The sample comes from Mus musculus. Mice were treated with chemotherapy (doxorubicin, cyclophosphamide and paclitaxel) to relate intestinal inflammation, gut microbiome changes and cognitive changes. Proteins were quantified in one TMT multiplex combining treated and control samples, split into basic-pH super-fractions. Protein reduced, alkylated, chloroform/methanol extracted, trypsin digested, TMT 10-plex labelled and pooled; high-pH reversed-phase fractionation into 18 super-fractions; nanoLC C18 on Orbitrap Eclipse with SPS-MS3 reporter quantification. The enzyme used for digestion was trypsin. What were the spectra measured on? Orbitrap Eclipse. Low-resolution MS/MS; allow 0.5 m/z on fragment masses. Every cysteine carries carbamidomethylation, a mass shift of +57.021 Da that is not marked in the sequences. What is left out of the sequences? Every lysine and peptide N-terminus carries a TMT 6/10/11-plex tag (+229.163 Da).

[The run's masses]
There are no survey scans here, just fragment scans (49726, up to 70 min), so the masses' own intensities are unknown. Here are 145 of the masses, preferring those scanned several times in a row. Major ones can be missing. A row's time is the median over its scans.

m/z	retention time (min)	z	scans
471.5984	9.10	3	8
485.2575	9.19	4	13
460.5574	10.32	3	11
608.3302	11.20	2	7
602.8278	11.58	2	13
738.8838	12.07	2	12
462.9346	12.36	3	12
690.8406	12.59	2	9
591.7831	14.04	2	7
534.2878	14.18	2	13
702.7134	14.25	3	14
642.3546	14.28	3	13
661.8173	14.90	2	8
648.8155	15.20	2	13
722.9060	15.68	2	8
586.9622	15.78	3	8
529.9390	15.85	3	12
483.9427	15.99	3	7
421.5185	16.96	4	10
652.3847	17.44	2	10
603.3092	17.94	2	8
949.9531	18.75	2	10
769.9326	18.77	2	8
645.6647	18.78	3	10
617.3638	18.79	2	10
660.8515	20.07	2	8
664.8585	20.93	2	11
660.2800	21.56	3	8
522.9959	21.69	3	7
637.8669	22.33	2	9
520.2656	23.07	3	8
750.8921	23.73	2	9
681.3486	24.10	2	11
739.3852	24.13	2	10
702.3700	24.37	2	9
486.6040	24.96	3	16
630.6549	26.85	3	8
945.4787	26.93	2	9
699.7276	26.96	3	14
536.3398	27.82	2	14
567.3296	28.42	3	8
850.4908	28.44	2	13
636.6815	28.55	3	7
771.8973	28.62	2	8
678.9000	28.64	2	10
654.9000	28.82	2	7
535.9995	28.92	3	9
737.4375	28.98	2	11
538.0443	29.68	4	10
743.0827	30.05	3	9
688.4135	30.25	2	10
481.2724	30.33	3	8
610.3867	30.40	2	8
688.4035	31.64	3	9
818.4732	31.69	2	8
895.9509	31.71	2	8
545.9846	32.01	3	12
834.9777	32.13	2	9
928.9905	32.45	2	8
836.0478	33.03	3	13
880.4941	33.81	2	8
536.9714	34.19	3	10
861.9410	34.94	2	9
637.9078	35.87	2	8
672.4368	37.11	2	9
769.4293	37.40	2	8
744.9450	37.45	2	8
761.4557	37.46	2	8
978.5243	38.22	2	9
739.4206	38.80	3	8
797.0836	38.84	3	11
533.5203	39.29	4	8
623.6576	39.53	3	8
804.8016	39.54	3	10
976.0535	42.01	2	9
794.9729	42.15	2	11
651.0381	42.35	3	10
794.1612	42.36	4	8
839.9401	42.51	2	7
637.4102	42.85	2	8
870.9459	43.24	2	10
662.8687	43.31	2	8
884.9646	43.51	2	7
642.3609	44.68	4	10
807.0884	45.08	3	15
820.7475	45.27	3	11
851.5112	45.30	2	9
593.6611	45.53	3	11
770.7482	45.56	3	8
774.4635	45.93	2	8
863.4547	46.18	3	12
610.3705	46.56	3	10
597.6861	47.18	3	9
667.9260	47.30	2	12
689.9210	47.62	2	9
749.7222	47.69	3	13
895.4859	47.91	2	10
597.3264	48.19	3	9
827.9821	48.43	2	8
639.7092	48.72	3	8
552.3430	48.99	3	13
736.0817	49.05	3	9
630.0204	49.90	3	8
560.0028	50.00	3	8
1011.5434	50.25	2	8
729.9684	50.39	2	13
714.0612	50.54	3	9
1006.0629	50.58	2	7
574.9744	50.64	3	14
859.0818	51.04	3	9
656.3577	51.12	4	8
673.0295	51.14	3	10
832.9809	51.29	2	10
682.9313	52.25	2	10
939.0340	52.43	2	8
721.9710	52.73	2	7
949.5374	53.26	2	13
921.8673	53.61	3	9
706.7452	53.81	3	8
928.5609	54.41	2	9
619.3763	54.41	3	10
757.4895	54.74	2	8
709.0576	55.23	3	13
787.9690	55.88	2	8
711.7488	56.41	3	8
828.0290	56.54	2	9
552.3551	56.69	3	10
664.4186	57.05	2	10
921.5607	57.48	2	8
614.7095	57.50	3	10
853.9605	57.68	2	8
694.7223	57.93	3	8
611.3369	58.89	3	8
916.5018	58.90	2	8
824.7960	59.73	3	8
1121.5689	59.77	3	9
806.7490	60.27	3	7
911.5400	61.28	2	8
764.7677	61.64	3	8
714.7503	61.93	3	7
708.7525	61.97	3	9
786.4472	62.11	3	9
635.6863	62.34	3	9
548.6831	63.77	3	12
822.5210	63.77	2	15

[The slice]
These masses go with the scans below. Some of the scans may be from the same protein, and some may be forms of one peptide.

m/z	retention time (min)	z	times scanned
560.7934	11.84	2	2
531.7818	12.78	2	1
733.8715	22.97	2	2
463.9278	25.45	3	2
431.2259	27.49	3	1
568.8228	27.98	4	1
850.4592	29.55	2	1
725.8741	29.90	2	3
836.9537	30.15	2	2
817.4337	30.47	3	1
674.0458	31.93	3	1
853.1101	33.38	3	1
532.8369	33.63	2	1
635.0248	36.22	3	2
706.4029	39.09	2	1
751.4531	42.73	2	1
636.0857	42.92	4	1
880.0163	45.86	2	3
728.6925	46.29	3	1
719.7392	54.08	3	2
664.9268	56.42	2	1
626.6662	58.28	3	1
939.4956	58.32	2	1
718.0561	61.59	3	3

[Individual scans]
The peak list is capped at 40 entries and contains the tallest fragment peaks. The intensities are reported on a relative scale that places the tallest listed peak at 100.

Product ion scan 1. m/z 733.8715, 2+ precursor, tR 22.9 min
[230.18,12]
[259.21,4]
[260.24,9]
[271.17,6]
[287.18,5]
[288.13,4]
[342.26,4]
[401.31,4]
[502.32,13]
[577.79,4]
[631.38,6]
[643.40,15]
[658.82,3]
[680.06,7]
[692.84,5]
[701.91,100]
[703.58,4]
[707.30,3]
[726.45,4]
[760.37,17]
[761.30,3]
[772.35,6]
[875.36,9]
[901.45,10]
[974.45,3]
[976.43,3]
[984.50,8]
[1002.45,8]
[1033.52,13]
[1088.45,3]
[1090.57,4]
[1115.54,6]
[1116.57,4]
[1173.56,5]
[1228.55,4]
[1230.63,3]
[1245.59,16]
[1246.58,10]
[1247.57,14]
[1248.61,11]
Putative peptide: GM(ox)GTDEETLIR
ID confidence: 99%
Also possible: nothing close
Source protein: Annexin A13 (Anxa13, Q99JG3)
Interpreted peaks: 259.21 -> a1; 271.17 -> y2-NH3; 287.18 -> b1; 401.31 -> y3; 502.32 -> y4; 631.38 -> y5; 707.30 -> b5; 760.37 -> y6; 761.30 -> y6 13C; 875.36 -> y7; 976.43 -> y8; 1033.52 -> y9

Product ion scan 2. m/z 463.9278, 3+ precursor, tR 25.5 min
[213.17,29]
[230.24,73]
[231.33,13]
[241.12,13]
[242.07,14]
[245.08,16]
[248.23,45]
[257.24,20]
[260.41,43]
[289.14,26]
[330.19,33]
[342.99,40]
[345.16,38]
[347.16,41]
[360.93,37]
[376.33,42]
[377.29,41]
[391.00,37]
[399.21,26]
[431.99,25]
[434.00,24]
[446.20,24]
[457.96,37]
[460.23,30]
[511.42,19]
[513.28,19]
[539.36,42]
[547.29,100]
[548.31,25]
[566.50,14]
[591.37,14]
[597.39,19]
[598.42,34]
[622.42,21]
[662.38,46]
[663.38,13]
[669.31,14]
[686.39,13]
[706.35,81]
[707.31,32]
Putative peptide: FITDHSITAR
ID confidence: 99%
Also possible: nothing close
Source protein: Scavenger receptor cysteine-rich domain-containing protein DMBT1 (Dmbt1, Q60997)
Interpreted peaks: 342.99 -> y6²⁺; 347.16 -> y3; 457.96 -> precursor-H2O³⁺; 460.23 -> y4; 513.28 -> b7-H2O²⁺; 547.29 -> y5; 548.31 -> y5 13C; 591.37 -> b3; 706.35 -> b4; 707.31 -> b4 13C

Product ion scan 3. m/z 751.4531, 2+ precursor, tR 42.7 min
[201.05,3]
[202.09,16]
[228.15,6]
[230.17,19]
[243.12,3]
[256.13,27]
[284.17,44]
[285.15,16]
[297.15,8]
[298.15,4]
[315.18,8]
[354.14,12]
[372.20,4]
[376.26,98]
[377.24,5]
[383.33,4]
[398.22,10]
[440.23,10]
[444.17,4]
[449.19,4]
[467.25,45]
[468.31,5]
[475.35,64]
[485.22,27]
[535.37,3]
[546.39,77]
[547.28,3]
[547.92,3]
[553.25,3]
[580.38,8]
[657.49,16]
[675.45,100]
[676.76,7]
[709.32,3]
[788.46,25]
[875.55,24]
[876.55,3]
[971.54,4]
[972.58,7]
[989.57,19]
Putative peptide: LQQDIEAVK
ID confidence: 98%
Also possible: nothing close
Source protein: Keratin, type II cuticular Hb2 (Krt82, Q99M74) (or a close relative), a common contaminant
Interpreted peaks: 315.18 -> a1; 376.26 -> y1; 377.24 -> y1 13C; 475.35 -> y2; 546.39 -> y3; 547.28 -> y3 13C; 580.38 -> y8²⁺; 657.49 -> y4-H2O; 675.45 -> y4; 788.46 -> y5

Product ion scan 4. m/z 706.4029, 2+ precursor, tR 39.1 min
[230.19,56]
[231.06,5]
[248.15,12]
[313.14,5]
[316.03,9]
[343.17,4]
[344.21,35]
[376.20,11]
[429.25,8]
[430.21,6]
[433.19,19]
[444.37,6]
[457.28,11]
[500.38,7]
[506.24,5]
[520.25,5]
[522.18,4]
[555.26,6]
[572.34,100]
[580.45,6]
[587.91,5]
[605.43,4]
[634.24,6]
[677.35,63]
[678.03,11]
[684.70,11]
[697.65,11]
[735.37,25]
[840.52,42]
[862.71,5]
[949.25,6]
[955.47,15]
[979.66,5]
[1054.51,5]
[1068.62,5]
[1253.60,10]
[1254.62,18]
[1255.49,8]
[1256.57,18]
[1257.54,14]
Putative peptide: NLDYPFGK
ID confidence: 99%
Also possible: nothing close
Source protein: N-acylethanolamine-hydrolyzing acid amidase (Naaa, Q9D7V9)
Interpreted peaks: 344.21 -> b1; 376.20 -> y1; 429.25 -> a2; 433.19 -> y2; 457.28 -> b2; 555.26 -> b3-NH3; 572.34 -> b3; 580.45 -> y3; 677.35 -> y4; 697.65 -> precursor-H2O²⁺; 735.37 -> b4; 840.52 -> y5; 955.47 -> y6; 979.66 -> b6; 1068.62 -> y7

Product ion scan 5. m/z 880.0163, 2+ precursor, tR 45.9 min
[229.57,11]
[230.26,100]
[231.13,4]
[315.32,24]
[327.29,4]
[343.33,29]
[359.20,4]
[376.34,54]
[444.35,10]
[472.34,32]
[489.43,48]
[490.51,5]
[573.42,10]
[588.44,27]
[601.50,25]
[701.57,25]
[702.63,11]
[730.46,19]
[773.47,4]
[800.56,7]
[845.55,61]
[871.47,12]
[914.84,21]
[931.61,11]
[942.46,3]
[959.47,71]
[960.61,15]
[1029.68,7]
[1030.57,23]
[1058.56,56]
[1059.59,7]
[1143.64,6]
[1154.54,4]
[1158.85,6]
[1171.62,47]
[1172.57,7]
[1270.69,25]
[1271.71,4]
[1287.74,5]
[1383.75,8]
Putative peptide: ELDVDGIVAEIK
ID confidence: 85%
Also possible: ELDVDIGVAEIK (5%)
These differ by one swap of neighbours.
Source protein: Keratin, type II cuticular Hb2 (Krt82, Q99M74) (or a close relative), a common contaminant
Interpreted peaks for the first candidate: 359.20 -> b1; 376.34 -> y1; 444.35 -> a2; 472.34 -> b2; 489.43 -> y2; 490.51 -> y2 13C; 601.50 -> y3-NH3; 773.47 -> a5; 1270.69 -> b10; 1271.71 -> b10 13C; 1287.74 -> y10; 1383.75 -> b11

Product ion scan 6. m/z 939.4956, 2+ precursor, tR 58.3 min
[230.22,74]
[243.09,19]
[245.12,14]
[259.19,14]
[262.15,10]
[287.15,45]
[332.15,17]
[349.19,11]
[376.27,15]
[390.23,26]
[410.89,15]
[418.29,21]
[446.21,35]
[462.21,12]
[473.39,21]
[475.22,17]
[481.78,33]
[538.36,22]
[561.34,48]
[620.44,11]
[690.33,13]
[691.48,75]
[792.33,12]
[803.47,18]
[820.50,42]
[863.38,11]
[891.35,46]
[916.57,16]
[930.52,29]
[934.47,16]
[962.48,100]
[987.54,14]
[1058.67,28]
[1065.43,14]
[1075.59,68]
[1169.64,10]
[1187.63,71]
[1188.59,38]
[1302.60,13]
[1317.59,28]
Putative peptide: GMGTDEAAIIEVLSSR
ID confidence: 99%
Also possible: nothing close
Source protein: Annexin A13 (Anxa13, Q99JG3)
Interpreted peaks: 245.12 -> y2-NH3; 259.19 -> a1; 262.15 -> y2; 287.15 -> b1; 332.15 -> y3-NH3; 349.19 -> y3; 390.23 -> a2; 418.29 -> b2; 462.21 -> y4; 475.22 -> b3; 561.34 -> y5; 690.33 -> y6; 691.48 -> b5; 792.33 -> a6; 803.47 -> y7; 820.50 -> b6; 863.38 -> a7; 891.35 -> b7; 916.57 -> y8; 930.52 -> precursor-H2O²⁺; 934.47 -> a8; 962.48 -> b8; 987.54 -> y9; 1058.67 -> y10; 1075.59 -> b9; 1169.64 -> y11-H2O; 1187.63 -> y11; 1302.60 -> y12; 1317.59 -> b11

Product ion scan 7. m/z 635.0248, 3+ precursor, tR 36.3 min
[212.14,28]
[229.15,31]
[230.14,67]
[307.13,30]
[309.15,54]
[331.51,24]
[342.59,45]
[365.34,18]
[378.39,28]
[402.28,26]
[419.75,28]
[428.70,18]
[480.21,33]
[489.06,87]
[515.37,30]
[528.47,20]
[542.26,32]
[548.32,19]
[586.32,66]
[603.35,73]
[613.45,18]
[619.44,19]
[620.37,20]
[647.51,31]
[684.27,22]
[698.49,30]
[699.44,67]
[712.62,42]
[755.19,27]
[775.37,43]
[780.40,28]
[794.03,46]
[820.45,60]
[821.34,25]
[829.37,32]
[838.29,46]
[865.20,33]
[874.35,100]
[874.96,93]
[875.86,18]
Putative peptide: TALALLDRPNEYAAR
ID confidence: 99%
Also possible: nothing close
Source protein: Annexin A13 (Anxa13, Q99JG3)
Interpreted peaks: 402.28 -> b2; 480.21 -> y4; 489.06 -> y8²⁺; 515.37 -> b3; 542.26 -> b8²⁺; 586.32 -> b4; 699.44 -> b5; 712.62 -> b11²⁺; 794.03 -> b12²⁺; 820.45 -> y7; 821.34 -> y7 13C; 829.37 -> b13²⁺; 865.20 -> b14²⁺

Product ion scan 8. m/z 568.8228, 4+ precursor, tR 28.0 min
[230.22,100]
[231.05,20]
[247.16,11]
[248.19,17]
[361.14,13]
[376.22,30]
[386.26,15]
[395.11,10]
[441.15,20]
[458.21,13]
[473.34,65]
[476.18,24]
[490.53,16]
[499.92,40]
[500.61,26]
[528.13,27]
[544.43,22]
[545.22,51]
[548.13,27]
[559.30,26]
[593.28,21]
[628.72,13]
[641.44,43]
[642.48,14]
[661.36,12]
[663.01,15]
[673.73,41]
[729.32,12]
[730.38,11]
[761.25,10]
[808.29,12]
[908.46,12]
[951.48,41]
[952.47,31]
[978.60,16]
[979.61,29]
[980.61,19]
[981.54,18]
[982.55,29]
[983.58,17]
Putative peptide: VETNYDHWKPAPK
ID confidence: 99%
Also possible: nothing close
Source protein: N-acylethanolamine-hydrolyzing acid amidase (Naaa, Q9D7V9)
Interpreted peaks: 376.22 -> y1; 458.21 -> b2; 473.34 -> y2; 476.18 -> b6²⁺; 499.92 -> y5²⁺; 544.43 -> y3; 545.22 -> b7²⁺; 559.30 -> b3; 593.28 -> y6²⁺; 641.44 -> y4; 642.48 -> y4 13C; 661.36 -> y7²⁺; 908.46 -> y11²⁺; 951.48 -> b6; 952.47 -> b6 13C

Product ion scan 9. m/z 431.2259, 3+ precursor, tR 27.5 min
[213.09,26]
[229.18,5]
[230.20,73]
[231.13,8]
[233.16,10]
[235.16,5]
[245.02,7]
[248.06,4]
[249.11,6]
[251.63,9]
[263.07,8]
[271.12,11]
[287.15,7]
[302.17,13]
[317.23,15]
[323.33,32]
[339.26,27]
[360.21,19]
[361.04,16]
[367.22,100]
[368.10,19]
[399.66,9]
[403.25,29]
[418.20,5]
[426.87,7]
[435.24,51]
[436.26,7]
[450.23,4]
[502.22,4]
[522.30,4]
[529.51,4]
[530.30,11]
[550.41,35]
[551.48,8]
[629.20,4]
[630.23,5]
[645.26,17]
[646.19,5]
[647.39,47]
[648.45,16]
Putative peptide: HYDPDFLR
ID confidence: 99%
Also possible: nothing close
Source protein: N-acylethanolamine-hydrolyzing acid amidase (Naaa, Q9D7V9)
Interpreted peaks: 271.12 -> y2-NH3; 323.33 -> b3²⁺; 339.26 -> a1; 367.22 -> b1; 368.10 -> b1 13C; 418.20 -> y3-NH3; 435.24 -> y3; 436.26 -> y3 13C; 530.30 -> b2; 550.41 -> y4 or b7-H2O²⁺; 645.26 -> b3; 646.19 -> b3 13C; 647.39 -> y5; 648.45 -> y5 13C

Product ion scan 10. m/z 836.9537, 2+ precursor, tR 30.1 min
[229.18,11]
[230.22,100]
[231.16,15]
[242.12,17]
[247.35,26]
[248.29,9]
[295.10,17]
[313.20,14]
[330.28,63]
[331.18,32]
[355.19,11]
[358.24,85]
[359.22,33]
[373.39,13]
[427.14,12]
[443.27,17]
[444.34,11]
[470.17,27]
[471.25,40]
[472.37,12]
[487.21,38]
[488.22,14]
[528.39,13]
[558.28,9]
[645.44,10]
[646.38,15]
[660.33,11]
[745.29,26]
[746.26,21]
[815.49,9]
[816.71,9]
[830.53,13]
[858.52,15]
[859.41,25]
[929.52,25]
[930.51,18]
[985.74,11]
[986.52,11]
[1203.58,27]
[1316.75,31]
Putative peptide: QLGCGLAVSAPGSAR
ID confidence: 99%
Also possible: nothing close
Source protein: Scavenger receptor cysteine-rich domain-containing protein DMBT1 (Dmbt1, Q60997)
Interpreted peaks: 229.18 -> y2-NH3; 330.28 -> a1; 358.24 -> b1; 443.27 -> a2; 470.17 -> y5-NH3; 471.25 -> b2; 472.37 -> b2 13C; 487.21 -> y5; 488.22 -> y5 13C; 528.39 -> b3; 558.28 -> y6; 645.44 -> y7; 660.33 -> a4; 745.29 -> b5; 815.49 -> y9; 830.53 -> a6; 858.52 -> b6; 929.52 -> b7; 930.51 -> b7 13C

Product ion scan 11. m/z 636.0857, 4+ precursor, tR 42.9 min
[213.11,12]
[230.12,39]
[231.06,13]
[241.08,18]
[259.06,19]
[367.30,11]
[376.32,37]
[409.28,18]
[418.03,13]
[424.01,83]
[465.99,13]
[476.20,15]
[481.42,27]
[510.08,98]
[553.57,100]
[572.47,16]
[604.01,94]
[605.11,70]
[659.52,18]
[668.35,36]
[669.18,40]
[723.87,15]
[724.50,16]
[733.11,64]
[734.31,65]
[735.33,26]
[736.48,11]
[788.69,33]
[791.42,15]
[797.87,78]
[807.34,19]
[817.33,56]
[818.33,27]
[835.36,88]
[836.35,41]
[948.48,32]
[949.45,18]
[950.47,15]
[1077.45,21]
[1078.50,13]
Putative peptide: DMEETIEEETSGDLKK
ID confidence: 99%
Also possible: nothing close
Source protein: Annexin A13 (Anxa13, Q99JG3)
Interpreted peaks: 367.30 -> y2²⁺; 376.32 -> y1; 424.01 -> y3²⁺; 476.20 -> b2; 481.42 -> y4²⁺; 510.08 -> y5²⁺; 553.57 -> y6²⁺; 604.01 -> b8²⁺ or y7²⁺; 659.52 -> b9-H2O²⁺ or y8-H2O²⁺; 668.35 -> y8²⁺ or b9²⁺; 723.87 -> y9-H2O²⁺; 733.11 -> y9²⁺; 734.31 -> b4; 735.33 -> b4 13C; 797.87 -> y10²⁺; 807.34 -> a5; 817.33 -> b5-H2O; 818.33 -> b5-H2O 13C; 835.36 -> b5; 836.35 -> b5 13C; 948.48 -> b6; 949.45 -> b6 13C; 1077.45 -> b7; 1078.50 -> b7 13C

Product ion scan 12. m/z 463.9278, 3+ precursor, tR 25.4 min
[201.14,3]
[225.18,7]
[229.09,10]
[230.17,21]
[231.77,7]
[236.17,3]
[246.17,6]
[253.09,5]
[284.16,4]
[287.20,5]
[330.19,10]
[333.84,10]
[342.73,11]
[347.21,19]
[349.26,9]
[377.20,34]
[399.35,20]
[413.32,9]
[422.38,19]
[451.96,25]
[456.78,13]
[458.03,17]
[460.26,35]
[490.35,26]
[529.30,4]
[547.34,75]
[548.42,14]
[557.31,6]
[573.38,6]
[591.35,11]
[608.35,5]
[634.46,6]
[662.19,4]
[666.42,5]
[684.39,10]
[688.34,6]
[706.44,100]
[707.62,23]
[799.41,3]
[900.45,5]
The same precursor as scan 2 and at about the same time. The peaks in common include scan 2's b3, b4, y3, y4, y5 and y6²⁺.
Putative peptide: FITDHSITAR
ID confidence: 99%
Also possible: nothing close
Source protein: Scavenger receptor cysteine-rich domain-containing protein DMBT1 (Dmbt1, Q60997)
Interpreted peaks: 229.09 -> y2-NH3 or y6³⁺; 246.17 -> y2; 330.19 -> y3-NH3; 333.84 -> y6-H2O²⁺; 342.73 -> y6²⁺; 347.21 -> y3; 349.26 -> a1; 377.20 -> b1; 413.32 -> b5-H2O²⁺; 422.38 -> b5²⁺; 456.78 -> b6-H2O²⁺; 458.03 -> precursor-H2O³⁺; 460.26 -> y4; 490.35 -> b2; 529.30 -> y5-H2O; 547.34 -> y5; 548.42 -> y5 13C; 573.38 -> b3-H2O; 591.35 -> b3; 608.35 -> b9²⁺; 666.42 -> y6-H2O; 684.39 -> y6; 688.34 -> b4-H2O; 706.44 -> b4; 707.62 -> b4 13C; 799.41 -> y7; 900.45 -> y8

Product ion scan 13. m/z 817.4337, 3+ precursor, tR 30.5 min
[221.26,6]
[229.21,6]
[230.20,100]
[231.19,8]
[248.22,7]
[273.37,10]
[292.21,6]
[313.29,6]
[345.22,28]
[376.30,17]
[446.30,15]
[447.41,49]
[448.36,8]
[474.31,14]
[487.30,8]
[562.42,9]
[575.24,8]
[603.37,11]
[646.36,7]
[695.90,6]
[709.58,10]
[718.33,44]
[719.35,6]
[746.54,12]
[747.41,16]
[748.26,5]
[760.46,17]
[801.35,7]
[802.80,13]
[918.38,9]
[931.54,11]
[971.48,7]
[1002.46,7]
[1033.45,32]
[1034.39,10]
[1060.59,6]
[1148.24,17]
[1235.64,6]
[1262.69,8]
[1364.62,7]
Putative peptide: DEEDTVDKELAGQDAK
ID confidence: 99%
Also possible: nothing close
Source protein: Annexin A13 (Anxa13, Q99JG3)
Interpreted peaks: 345.22 -> b1; 376.30 -> y1; 446.30 -> a2; 447.41 -> y2; 448.36 -> y2 13C; 474.31 -> b2; 562.42 -> y3; 575.24 -> a3; 603.37 -> b3; 695.90 -> b8²⁺; 709.58 -> y9²⁺; 718.33 -> b4; 719.35 -> b4 13C; 747.41 -> y5; 748.26 -> y5 13C; 760.46 -> b9²⁺; 801.35 -> b5-H2O; 918.38 -> b6; 931.54 -> y7; 1002.46 -> b14²⁺; 1033.45 -> b7; 1034.39 -> b7 13C; 1060.59 -> y8

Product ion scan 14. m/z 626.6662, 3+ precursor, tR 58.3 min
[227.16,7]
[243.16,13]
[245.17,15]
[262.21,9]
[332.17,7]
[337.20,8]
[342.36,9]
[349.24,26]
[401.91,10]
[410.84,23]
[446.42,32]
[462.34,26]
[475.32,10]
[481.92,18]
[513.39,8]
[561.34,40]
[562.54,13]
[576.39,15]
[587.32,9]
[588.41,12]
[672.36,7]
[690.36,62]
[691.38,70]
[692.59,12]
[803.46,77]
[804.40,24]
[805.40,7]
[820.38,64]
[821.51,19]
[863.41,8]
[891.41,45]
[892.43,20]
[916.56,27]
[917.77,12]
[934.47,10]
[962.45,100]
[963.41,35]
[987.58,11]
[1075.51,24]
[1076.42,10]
Same neutral mass as scan 6, in a different charge state and at about the same time. Shared peaks include scan 6's y2, y3, y4, y5, y6, y7, y8 and y9.
Putative peptide: GMGTDEAAIIEVLSSR
ID confidence: 99%
Also possible: nothing close
Source protein: Annexin A13 (Anxa13, Q99JG3)
Interpreted peaks: 245.17 -> y2-NH3; 262.21 -> y2; 332.17 -> y3-NH3; 349.24 -> y3; 410.84 -> b6²⁺; 446.42 -> b7²⁺; 462.34 -> y4; 475.32 -> b3; 481.92 -> b8²⁺; 561.34 -> y5; 562.54 -> y5 13C; 576.39 -> b4; 672.36 -> y6-H2O; 690.36 -> y6; 691.38 -> b5; 803.46 -> y7; 804.40 -> y7 13C; 820.38 -> b6; 821.51 -> b6 13C; 863.41 -> a7; 891.41 -> b7; 892.43 -> b7 13C; 916.56 -> y8; 962.45 -> b8; 963.41 -> b8 13C; 987.58 -> y9; 1075.51 -> b9; 1076.42 -> b9 13C

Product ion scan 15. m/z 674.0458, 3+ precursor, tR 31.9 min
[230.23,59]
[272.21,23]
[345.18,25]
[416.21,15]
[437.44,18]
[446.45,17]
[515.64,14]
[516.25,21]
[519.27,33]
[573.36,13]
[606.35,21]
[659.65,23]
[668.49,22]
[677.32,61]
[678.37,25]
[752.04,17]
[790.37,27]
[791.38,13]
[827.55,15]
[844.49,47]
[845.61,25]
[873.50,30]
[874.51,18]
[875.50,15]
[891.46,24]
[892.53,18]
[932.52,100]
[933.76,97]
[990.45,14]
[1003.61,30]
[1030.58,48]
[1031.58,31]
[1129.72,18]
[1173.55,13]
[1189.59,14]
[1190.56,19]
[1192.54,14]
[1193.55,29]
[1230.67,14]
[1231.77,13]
Putative peptide: SSDSALTVWGTGKPR
ID confidence: 99%
Also possible: nothing close
Source protein: GDP-L-fucose synthase (Gfus, P23591)
Interpreted peaks: 272.21 -> y2; 437.44 -> b7-H2O²⁺; 446.45 -> b7²⁺; 516.25 -> y7²⁺; 519.27 -> b3; 606.35 -> b4; 677.32 -> b5; 678.37 -> b5 13C; 790.37 -> b6; 791.38 -> b6 13C; 827.55 -> y6-NH3; 844.49 -> y6; 845.61 -> y6 13C; 873.50 -> b7-H2O; 874.51 -> b7-H2O 13C; 891.46 -> b7; 892.53 -> b7 13C; 990.45 -> b8; 1030.58 -> y7; 1031.58 -> y7 13C; 1129.72 -> y8; 1230.67 -> y9; 1231.77 -> y9 13C

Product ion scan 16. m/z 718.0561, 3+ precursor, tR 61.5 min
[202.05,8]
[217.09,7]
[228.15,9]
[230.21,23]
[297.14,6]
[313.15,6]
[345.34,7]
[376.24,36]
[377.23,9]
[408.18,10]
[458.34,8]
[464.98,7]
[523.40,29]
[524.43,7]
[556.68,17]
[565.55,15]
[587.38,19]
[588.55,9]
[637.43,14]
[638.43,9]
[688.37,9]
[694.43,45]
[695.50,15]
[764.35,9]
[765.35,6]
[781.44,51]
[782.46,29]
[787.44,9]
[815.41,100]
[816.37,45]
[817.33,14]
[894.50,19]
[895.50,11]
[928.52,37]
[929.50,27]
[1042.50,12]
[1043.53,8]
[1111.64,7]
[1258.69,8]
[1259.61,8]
Putative peptide: DLEEVLNSELSGNFK
ID confidence: 99%
Also possible: nothing close
Source protein: Annexin A13 (Anxa13, Q99JG3)
Interpreted peaks: 345.34 -> b1; 376.24 -> y1; 377.23 -> y1 13C; 408.18 -> b5²⁺; 458.34 -> b2; 464.98 -> b6²⁺; 523.40 -> y2; 524.43 -> y2 13C; 565.55 -> b8²⁺; 587.38 -> b3; 588.55 -> b3 13C; 637.43 -> y3; 688.37 -> a4; 694.43 -> y4; 695.50 -> y4 13C; 764.35 -> y5-NH3; 781.44 -> y5; 782.46 -> y5 13C; 787.44 -> a5; 815.41 -> b5 or b13²⁺; 894.50 -> y6; 895.50 -> y6 13C; 928.52 -> b6; 929.50 -> b6 13C; 1042.50 -> b7; 1043.53 -> b7 13C; 1111.64 -> b8-H2O; 1258.69 -> b9

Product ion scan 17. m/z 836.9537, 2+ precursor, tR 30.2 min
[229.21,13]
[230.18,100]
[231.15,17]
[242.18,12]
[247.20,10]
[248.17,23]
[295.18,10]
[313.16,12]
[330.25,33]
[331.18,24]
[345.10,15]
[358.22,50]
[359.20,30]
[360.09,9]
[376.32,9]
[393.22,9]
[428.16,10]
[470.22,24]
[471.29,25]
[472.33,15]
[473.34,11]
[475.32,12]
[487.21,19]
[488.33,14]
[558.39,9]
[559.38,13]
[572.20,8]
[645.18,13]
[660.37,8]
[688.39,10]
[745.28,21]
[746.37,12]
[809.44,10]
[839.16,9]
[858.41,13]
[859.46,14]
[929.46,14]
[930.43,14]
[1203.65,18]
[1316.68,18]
The same precursor as scan 10 and at about the same time. The peaks in common include that scan's b1, b2, b5, b6, b7, y5, y6 and y7.
Putative peptide: QLGCGLAVSAPGSAR
ID confidence: 99%
Also possible: nothing close
Source protein: Scavenger receptor cysteine-rich domain-containing protein DMBT1 (Dmbt1, Q60997)
Interpreted peaks: 330.25 -> a1; 358.22 -> b1; 470.22 -> y5-NH3; 471.29 -> b2; 487.21 -> y5; 558.39 -> y6; 645.18 -> y7; 660.37 -> a4; 688.39 -> b4; 745.28 -> b5; 746.37 -> b5 13C; 858.41 -> b6; 929.46 -> b7

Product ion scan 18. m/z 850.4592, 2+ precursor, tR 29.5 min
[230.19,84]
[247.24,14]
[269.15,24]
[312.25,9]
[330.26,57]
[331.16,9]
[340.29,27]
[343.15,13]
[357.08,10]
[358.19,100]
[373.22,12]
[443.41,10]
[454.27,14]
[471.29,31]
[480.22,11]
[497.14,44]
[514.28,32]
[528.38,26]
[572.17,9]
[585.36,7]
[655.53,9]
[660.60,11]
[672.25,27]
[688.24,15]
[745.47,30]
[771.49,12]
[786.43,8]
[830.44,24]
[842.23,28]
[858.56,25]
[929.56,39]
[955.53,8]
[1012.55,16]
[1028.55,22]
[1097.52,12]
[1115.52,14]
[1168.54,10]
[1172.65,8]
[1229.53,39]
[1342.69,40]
Putative peptide: QLGCGLAVSAPGNAR
ID confidence: 99%
Also possible: nothing close
Source protein: Scavenger receptor cysteine-rich domain-containing protein DMBT1 (Dmbt1, Q60997)
Interpreted peaks: 330.26 -> a1; 343.15 -> y3-NH3; 358.19 -> b1; 443.41 -> a2; 454.27 -> b2-NH3; 471.29 -> b2; 514.28 -> y5; 528.38 -> b3; 585.36 -> y6; 672.25 -> y7; 688.24 -> b4; 745.47 -> b5; 771.49 -> y8; 830.44 -> a6; 858.56 -> b6; 929.56 -> b7; 955.53 -> y10; 1012.55 -> y11; 1028.55 -> b8; 1097.52 -> b9-H2O; 1115.52 -> b9; 1168.54 -> b10-H2O; 1172.65 -> y12; 1229.53 -> y13; 1342.69 -> y14

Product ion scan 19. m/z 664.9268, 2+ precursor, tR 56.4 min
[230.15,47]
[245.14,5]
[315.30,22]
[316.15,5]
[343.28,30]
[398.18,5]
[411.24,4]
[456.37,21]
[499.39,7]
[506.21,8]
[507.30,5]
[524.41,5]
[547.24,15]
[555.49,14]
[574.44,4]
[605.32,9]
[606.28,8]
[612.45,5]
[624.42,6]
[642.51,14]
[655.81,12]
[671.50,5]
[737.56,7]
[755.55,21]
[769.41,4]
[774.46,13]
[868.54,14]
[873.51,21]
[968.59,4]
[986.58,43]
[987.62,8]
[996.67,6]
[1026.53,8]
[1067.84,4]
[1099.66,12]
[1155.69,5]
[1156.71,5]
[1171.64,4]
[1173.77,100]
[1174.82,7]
Putative peptide: ILVSLLQASR
ID confidence: 99%
Also possible: nothing close
Source protein: Annexin A13 (Anxa13, Q99JG3)
Interpreted peaks: 245.14 -> y2-NH3; 315.30 -> a1; 343.28 -> b1; 456.37 -> b2; 555.49 -> b3; 574.44 -> y5; 624.42 -> b4-H2O; 642.51 -> b4; 655.81 -> precursor-H2O²⁺; 737.56 -> b5-H2O; 755.55 -> b5; 774.46 -> y7; 868.54 -> b6; 873.51 -> y8; 968.59 -> y9-H2O; 986.58 -> y9; 987.62 -> y9 13C; 996.67 -> b7; 1067.84 -> b8

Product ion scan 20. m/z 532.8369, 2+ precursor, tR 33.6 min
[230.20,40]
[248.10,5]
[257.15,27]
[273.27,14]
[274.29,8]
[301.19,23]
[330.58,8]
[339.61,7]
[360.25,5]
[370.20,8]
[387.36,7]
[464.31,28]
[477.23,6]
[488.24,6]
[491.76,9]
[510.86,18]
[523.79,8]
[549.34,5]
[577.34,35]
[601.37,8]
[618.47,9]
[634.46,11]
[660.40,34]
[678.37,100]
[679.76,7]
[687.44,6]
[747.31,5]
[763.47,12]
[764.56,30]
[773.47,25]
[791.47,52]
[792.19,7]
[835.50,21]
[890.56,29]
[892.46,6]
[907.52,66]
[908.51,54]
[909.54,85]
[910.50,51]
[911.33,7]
Putative peptide: AYLTIVR
ID confidence: 99%
Also possible: nothing close
Source protein: Annexin A13 (Anxa13, Q99JG3)
Interpreted peaks: 257.15 -> y2-NH3; 273.27 -> a1; 301.19 -> b1; 370.20 -> y3-NH3; 387.36 -> y3; 464.31 -> b2; 488.24 -> y4; 523.79 -> precursor-H2O²⁺; 549.34 -> a3; 577.34 -> b3; 601.37 -> y5; 660.40 -> b4-H2O; 678.37 -> b4; 763.47 -> a5; 764.56 -> y6; 773.47 -> b5-H2O; 791.47 -> b5; 890.56 -> b6

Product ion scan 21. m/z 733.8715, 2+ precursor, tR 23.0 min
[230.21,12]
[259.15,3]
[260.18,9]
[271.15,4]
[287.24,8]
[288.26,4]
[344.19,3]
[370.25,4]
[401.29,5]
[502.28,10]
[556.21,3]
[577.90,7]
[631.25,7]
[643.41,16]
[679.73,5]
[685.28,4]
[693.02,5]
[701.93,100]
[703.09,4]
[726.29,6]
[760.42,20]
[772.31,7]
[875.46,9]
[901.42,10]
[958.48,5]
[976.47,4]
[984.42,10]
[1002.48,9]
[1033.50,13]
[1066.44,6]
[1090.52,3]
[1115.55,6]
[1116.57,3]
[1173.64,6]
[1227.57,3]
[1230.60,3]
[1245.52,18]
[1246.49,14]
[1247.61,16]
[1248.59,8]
Same precursor as scan 1 and at about the same time. The peaks in common include scan 1's b1, y3, y4, y5, y6, y7, y8 and y9.
Putative peptide: GM(ox)GTDEETLIR
ID confidence: 99%
Also possible: nothing close
Source protein: Annexin A13 (Anxa13, Q99JG3)
Interpreted peaks: 259.15 -> a1; 271.15 -> y2-NH3; 287.24 -> b1; 401.29 -> y3; 502.28 -> y4; 631.25 -> y5; 760.42 -> y6; 875.46 -> y7; 958.48 -> y8-H2O; 976.47 -> y8; 1033.50 -> y9; 1066.44 -> b8

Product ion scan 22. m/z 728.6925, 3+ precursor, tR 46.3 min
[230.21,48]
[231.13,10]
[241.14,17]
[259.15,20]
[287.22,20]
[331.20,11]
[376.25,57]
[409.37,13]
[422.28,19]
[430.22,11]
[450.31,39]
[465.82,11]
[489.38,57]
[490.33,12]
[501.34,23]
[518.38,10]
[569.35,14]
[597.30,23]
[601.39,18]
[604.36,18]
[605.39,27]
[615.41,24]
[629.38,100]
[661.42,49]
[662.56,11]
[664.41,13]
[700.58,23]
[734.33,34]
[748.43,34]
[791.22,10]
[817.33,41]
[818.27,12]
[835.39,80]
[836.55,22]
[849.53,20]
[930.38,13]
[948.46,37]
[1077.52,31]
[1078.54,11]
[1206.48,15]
Against scan 11, this peptide measures about 357.26 Da lighter. Recurring here: scan 11's b4, b5, b6, b7 and y1. Moved by the same mass, divided by the ion's charge: that scan's y5²⁺ to 331.20 (y4²⁺ here).
Putative peptide: DMEETIEEETSGDLK
ID confidence: 99%
Also possible: nothing close
Source protein: Annexin A13 (Anxa13, Q99JG3)
Interpreted peaks: 331.20 -> y4²⁺; 376.25 -> y1; 489.38 -> y2; 490.33 -> y2 13C; 604.36 -> y3; 605.39 -> b3; 661.42 -> y4; 662.56 -> y4 13C; 734.33 -> b4; 748.43 -> y5; 791.22 -> b12²⁺; 817.33 -> b5-H2O; 818.27 -> b5-H2O 13C; 835.39 -> b5; 836.55 -> b5 13C; 849.53 -> y6; 930.38 -> b6-H2O; 948.46 -> b6; 1077.52 -> b7; 1078.54 -> b7 13C; 1206.48 -> b8

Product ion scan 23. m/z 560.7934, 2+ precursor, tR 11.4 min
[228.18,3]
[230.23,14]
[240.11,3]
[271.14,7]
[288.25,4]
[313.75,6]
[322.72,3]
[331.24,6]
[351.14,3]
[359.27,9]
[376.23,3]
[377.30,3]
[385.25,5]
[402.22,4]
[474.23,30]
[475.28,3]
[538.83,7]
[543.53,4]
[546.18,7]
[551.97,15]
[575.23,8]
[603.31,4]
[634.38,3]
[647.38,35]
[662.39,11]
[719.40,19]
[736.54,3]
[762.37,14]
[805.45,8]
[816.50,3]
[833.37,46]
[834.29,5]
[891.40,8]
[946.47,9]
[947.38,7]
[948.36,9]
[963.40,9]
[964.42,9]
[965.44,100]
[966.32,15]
Putative peptide: EDTSGNLR
ID confidence: 99%
Also possible: nothing close
Source protein: Annexin A13 (Anxa13, Q99JG3)
Interpreted peaks: 230.23 -> y4²⁺; 271.14 -> y2-NH3; 288.25 -> y2; 331.24 -> a1; 359.27 -> b1; 385.25 -> y3-NH3; 402.22 -> y3; 474.23 -> b2; 475.28 -> b2 13C; 546.18 -> y5; 551.97 -> precursor-H2O²⁺; 575.23 -> b3; 634.38 -> a4; 647.38 -> y6; 662.39 -> b4; 719.40 -> b5; 762.37 -> y7; 805.45 -> a6; 816.50 -> b6-NH3; 833.37 -> b6; 834.29 -> b6 13C; 946.47 -> b7; 947.38 -> b7 13C

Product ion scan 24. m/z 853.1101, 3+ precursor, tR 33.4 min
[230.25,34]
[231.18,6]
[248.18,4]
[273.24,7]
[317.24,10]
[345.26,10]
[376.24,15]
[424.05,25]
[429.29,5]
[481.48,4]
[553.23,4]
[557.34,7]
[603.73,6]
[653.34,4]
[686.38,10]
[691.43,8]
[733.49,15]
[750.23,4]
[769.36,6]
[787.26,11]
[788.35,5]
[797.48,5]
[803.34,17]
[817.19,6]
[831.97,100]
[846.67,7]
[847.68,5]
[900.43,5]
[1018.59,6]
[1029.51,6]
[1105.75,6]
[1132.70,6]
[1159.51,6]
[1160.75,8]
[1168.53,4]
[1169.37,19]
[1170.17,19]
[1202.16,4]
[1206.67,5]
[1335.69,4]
Against scan 11, this peptide measures about 15.99 Da heavier. Shared peaks include scan 11's y1, y3²⁺, y4²⁺ and y10²⁺. Moved by the same mass: scan 11's b4 to 750.23.
Putative peptide: DM(ox)EETIEEETSGDLKK
ID confidence: 99%
Also possible: nothing close
Source protein: Annexin A13 (Anxa13, Q99JG3)
Interpreted peaks: 317.24 -> a1; 345.26 -> b1; 376.24 -> y1; 424.05 -> y3²⁺; 481.48 -> y4²⁺; 733.49 -> y2; 750.23 -> b4; 797.48 -> y10²⁺; 846.67 -> y3; 847.68 -> y3 13C; 1018.59 -> y5; 1105.75 -> y6; 1206.67 -> y7; 1335.69 -> y8

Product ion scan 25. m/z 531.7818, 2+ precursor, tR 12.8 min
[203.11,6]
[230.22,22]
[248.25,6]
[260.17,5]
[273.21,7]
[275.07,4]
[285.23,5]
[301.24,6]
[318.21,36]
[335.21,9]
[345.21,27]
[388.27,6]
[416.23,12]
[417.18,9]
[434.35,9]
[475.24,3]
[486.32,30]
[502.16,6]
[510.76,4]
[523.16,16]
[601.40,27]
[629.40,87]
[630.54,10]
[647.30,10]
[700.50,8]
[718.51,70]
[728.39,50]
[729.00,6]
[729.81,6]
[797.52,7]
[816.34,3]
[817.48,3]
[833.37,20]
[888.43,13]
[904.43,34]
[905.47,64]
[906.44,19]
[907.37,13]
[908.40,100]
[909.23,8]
Putative peptide: DANVVCR
ID confidence: 99%
Also possible: nothing close
Source protein: Scavenger receptor cysteine-rich domain-containing protein DMBT1 (Dmbt1, Q60997) (or a close relative)
Interpreted peaks: 335.21 -> y2; 345.21 -> b1; 388.27 -> a2; 416.23 -> b2; 434.35 -> y3; 502.16 -> a3; 601.40 -> a4; 629.40 -> b4; 630.54 -> b4 13C; 647.30 -> y5; 718.51 -> y6; 728.39 -> b5; 888.43 -> b6

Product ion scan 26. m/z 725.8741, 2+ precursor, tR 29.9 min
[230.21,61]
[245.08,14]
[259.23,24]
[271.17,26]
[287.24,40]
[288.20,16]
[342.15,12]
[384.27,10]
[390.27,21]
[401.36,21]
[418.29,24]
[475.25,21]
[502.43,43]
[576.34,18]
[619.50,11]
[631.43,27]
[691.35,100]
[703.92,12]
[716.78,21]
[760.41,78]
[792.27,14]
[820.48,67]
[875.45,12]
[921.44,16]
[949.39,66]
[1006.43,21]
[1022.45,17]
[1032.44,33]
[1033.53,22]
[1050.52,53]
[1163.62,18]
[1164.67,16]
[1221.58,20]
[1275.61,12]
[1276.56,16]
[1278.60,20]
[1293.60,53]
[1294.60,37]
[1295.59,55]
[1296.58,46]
Compared with scan 1, this peptide measures about 15.99 Da lighter. Shared peaks include scan 1's b1, y3, y4, y5, y6, y7 and y9. Moved by the same mass: scan 1's b5 to 691.35.
Putative peptide: GMGTDEETLIR
ID confidence: 99%
Also possible: nothing close
Source protein: Annexin A13 (Anxa13, Q99JG3)
Interpreted peaks: 259.23 -> a1; 271.17 -> y2-NH3; 287.24 -> b1; 384.27 -> y3-NH3; 390.27 -> a2; 401.36 -> y3; 418.29 -> b2; 475.25 -> b3; 502.43 -> y4; 576.34 -> b4; 631.43 -> y5; 691.35 -> b5; 716.78 -> precursor-H2O²⁺; 760.41 -> y6; 820.48 -> b6; 875.45 -> y7; 921.44 -> a7; 949.39 -> b7; 1032.44 -> b8-H2O; 1033.53 -> y9; 1050.52 -> b8; 1163.62 -> b9; 1276.56 -> b10

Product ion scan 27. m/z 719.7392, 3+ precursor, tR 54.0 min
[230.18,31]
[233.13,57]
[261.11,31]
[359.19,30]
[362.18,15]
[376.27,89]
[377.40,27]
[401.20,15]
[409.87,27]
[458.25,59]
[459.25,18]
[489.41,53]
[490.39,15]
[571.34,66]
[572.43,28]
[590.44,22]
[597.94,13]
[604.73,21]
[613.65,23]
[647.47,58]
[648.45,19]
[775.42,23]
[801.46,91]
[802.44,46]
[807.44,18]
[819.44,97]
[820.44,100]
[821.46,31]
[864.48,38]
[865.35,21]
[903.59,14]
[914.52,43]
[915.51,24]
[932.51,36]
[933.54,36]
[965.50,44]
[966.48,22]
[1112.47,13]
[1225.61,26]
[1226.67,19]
Putative peptide: EVIFTIPYTGCGTIK
ID confidence: 99%
Also possible: nothing close
Source protein: Scavenger receptor cysteine-rich domain-containing protein DMBT1 (Dmbt1, Q60997)
Interpreted peaks: 359.19 -> b1; 376.27 -> y1; 377.40 -> y1 13C; 458.25 -> b2; 459.25 -> b2 13C; 489.41 -> y2; 490.39 -> y2 13C; 571.34 -> b3; 572.43 -> b3 13C; 590.44 -> y3; 613.65 -> y9²⁺; 647.47 -> y4 or b9²⁺; 775.42 -> b12-H2O²⁺; 801.46 -> b5-H2O; 802.44 -> b5-H2O 13C; 807.44 -> y5; 819.44 -> b5; 864.48 -> y6; 865.35 -> y6 13C; 914.52 -> b6-H2O; 915.51 -> b6-H2O 13C; 932.51 -> b6; 965.50 -> y7; 966.48 -> y7 13C; 1225.61 -> y9; 1226.67 -> y9 13C

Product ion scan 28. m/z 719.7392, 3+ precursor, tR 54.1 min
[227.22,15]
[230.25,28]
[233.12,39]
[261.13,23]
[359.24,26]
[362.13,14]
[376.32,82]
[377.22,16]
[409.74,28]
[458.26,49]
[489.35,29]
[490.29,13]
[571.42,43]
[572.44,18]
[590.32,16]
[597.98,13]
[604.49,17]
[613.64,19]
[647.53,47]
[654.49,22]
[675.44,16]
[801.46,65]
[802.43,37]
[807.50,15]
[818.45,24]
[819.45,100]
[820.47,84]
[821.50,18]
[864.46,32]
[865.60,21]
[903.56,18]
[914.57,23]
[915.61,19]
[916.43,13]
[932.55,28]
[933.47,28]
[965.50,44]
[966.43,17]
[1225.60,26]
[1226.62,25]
Same precursor as scan 27 and at about the same time. The peaks in common include scan 27's y1, y2, y3, y5, y6, y7, y9 and y9²⁺.
Putative peptide: EVIFTIPYTGCGTIK
ID confidence: 99%
Also possible: nothing close
Source protein: Scavenger receptor cysteine-rich domain-containing protein DMBT1 (Dmbt1, Q60997)
Interpreted peaks: 359.24 -> b1; 376.32 -> y1; 377.22 -> y1 13C; 458.26 -> b2; 489.35 -> y2; 571.42 -> b3; 572.44 -> b3 13C; 590.32 -> y3; 604.49 -> y9-H2O²⁺; 613.64 -> y9²⁺; 647.53 -> b9²⁺ or y4; 801.46 -> b5-H2O; 802.43 -> b5-H2O 13C; 807.50 -> y5; 819.45 -> b5; 864.46 -> y6; 865.60 -> y6 13C; 914.57 -> b6-H2O; 932.55 -> b6; 965.50 -> y7; 966.43 -> y7 13C; 1225.60 -> y9; 1226.62 -> y9 13C

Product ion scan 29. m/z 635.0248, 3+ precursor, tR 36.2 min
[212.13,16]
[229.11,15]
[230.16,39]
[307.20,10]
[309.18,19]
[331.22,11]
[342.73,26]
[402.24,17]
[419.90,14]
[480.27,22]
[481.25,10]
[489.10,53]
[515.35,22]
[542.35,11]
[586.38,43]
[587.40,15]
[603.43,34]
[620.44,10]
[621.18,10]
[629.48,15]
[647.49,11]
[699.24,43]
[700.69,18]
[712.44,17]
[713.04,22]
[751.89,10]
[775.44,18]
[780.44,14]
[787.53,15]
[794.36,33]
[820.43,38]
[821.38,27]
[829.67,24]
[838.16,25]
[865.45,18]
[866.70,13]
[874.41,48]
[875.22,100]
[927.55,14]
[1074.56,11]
Same precursor as scan 7 and at about the same time. Shared peaks include scan 7's b8²⁺, b11²⁺, b12²⁺, b13²⁺, b14²⁺, y4, y7 and y8²⁺.
Putative peptide: TALALLDRPNEYAAR
ID confidence: 99%
Also possible: nothing close
Source protein: Annexin A13 (Anxa13, Q99JG3)
Interpreted peaks: 229.11 -> y2-NH3; 331.22 -> b1; 402.24 -> b2; 480.27 -> y4; 481.25 -> y4 13C; 489.10 -> y8²⁺; 515.35 -> b3; 542.35 -> b8²⁺; 586.38 -> b4; 587.40 -> b4 13C; 712.44 -> b11²⁺; 751.89 -> y13²⁺; 794.36 -> b12²⁺; 820.43 -> y7; 829.67 -> b13²⁺; 865.45 -> b14²⁺; 927.55 -> b7

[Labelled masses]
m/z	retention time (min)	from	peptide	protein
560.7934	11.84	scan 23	EDTSGNLR	Anxa13
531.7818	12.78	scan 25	DANVVCR	Dmbt1 (or a close relative)
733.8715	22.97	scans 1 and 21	GM(ox)GTDEETLIR	Anxa13
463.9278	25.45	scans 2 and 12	FITDHSITAR	Dmbt1
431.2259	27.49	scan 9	HYDPDFLR	Naaa
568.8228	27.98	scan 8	VETNYDHWKPAPK	Naaa
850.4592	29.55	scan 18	QLGCGLAVSAPGNAR	Dmbt1
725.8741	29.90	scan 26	GMGTDEETLIR	Anxa13
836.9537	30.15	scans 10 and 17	QLGCGLAVSAPGSAR	Dmbt1
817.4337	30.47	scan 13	DEEDTVDKELAGQDAK	Anxa13
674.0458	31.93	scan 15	SSDSALTVWGTGKPR	Gfus
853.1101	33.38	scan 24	DM(ox)EETIEEETSGDLKK	Anxa13
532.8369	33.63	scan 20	AYLTIVR	Anxa13
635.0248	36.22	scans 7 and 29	TALALLDRPNEYAAR	Anxa13
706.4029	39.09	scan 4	NLDYPFGK	Naaa
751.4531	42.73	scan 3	LQQDIEAVK	Krt82 (or a close relative), a contaminant
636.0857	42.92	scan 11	DMEETIEEETSGDLKK	Anxa13
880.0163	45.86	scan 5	ELDVDGIVAEIK	Krt82 (or a close relative), a contaminant
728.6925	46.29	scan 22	DMEETIEEETSGDLK	Anxa13
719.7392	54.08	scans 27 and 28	EVIFTIPYTGCGTIK	Dmbt1
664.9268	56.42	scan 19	ILVSLLQASR	Anxa13
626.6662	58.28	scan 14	GMGTDEAAIIEVLSSR	Anxa13
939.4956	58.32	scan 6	GMGTDEAAIIEVLSSR	Anxa13
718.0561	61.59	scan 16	DLEEVLNSELSGNFK	Anxa13

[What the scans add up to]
- Scans 1, 6, 7, 11, 13, 14, 16, 19, 20, 21, 22, 23, 24, 26 and 29: 10 peptides of Annexin A13 (Anxa13, Q99JG3). These scans cover residues 30-45, 64-78, 80-94, 143-150, 152-177, 220-242 and 261-271 of its 317 residues.
- Scans 2, 10, 12, 17, 18, 25, 27 and 28: 5 peptides of Scavenger receptor cysteine-rich domain-containing protein DMBT1 (Dmbt1, Q60997). These scans cover residues 70-91, 503-517, 1724-1733 and 1795-1809 of its 2085 residues. 1 of the peptides could also come from a close relative.
- Scans 3 and 5: 2 peptides of Keratin, type II cuticular Hb2 (Krt82, Q99M74), a common contaminant. These scans cover residues 280-291 and 344-352 of its 516 residues.
- Scans 4, 8 and 9: 3 peptides of N-acylethanolamine-hydrolyzing acid amidase (Naaa, Q9D7V9). These scans cover residues 59-66, 148-155 and 289-301 of its 362 residues.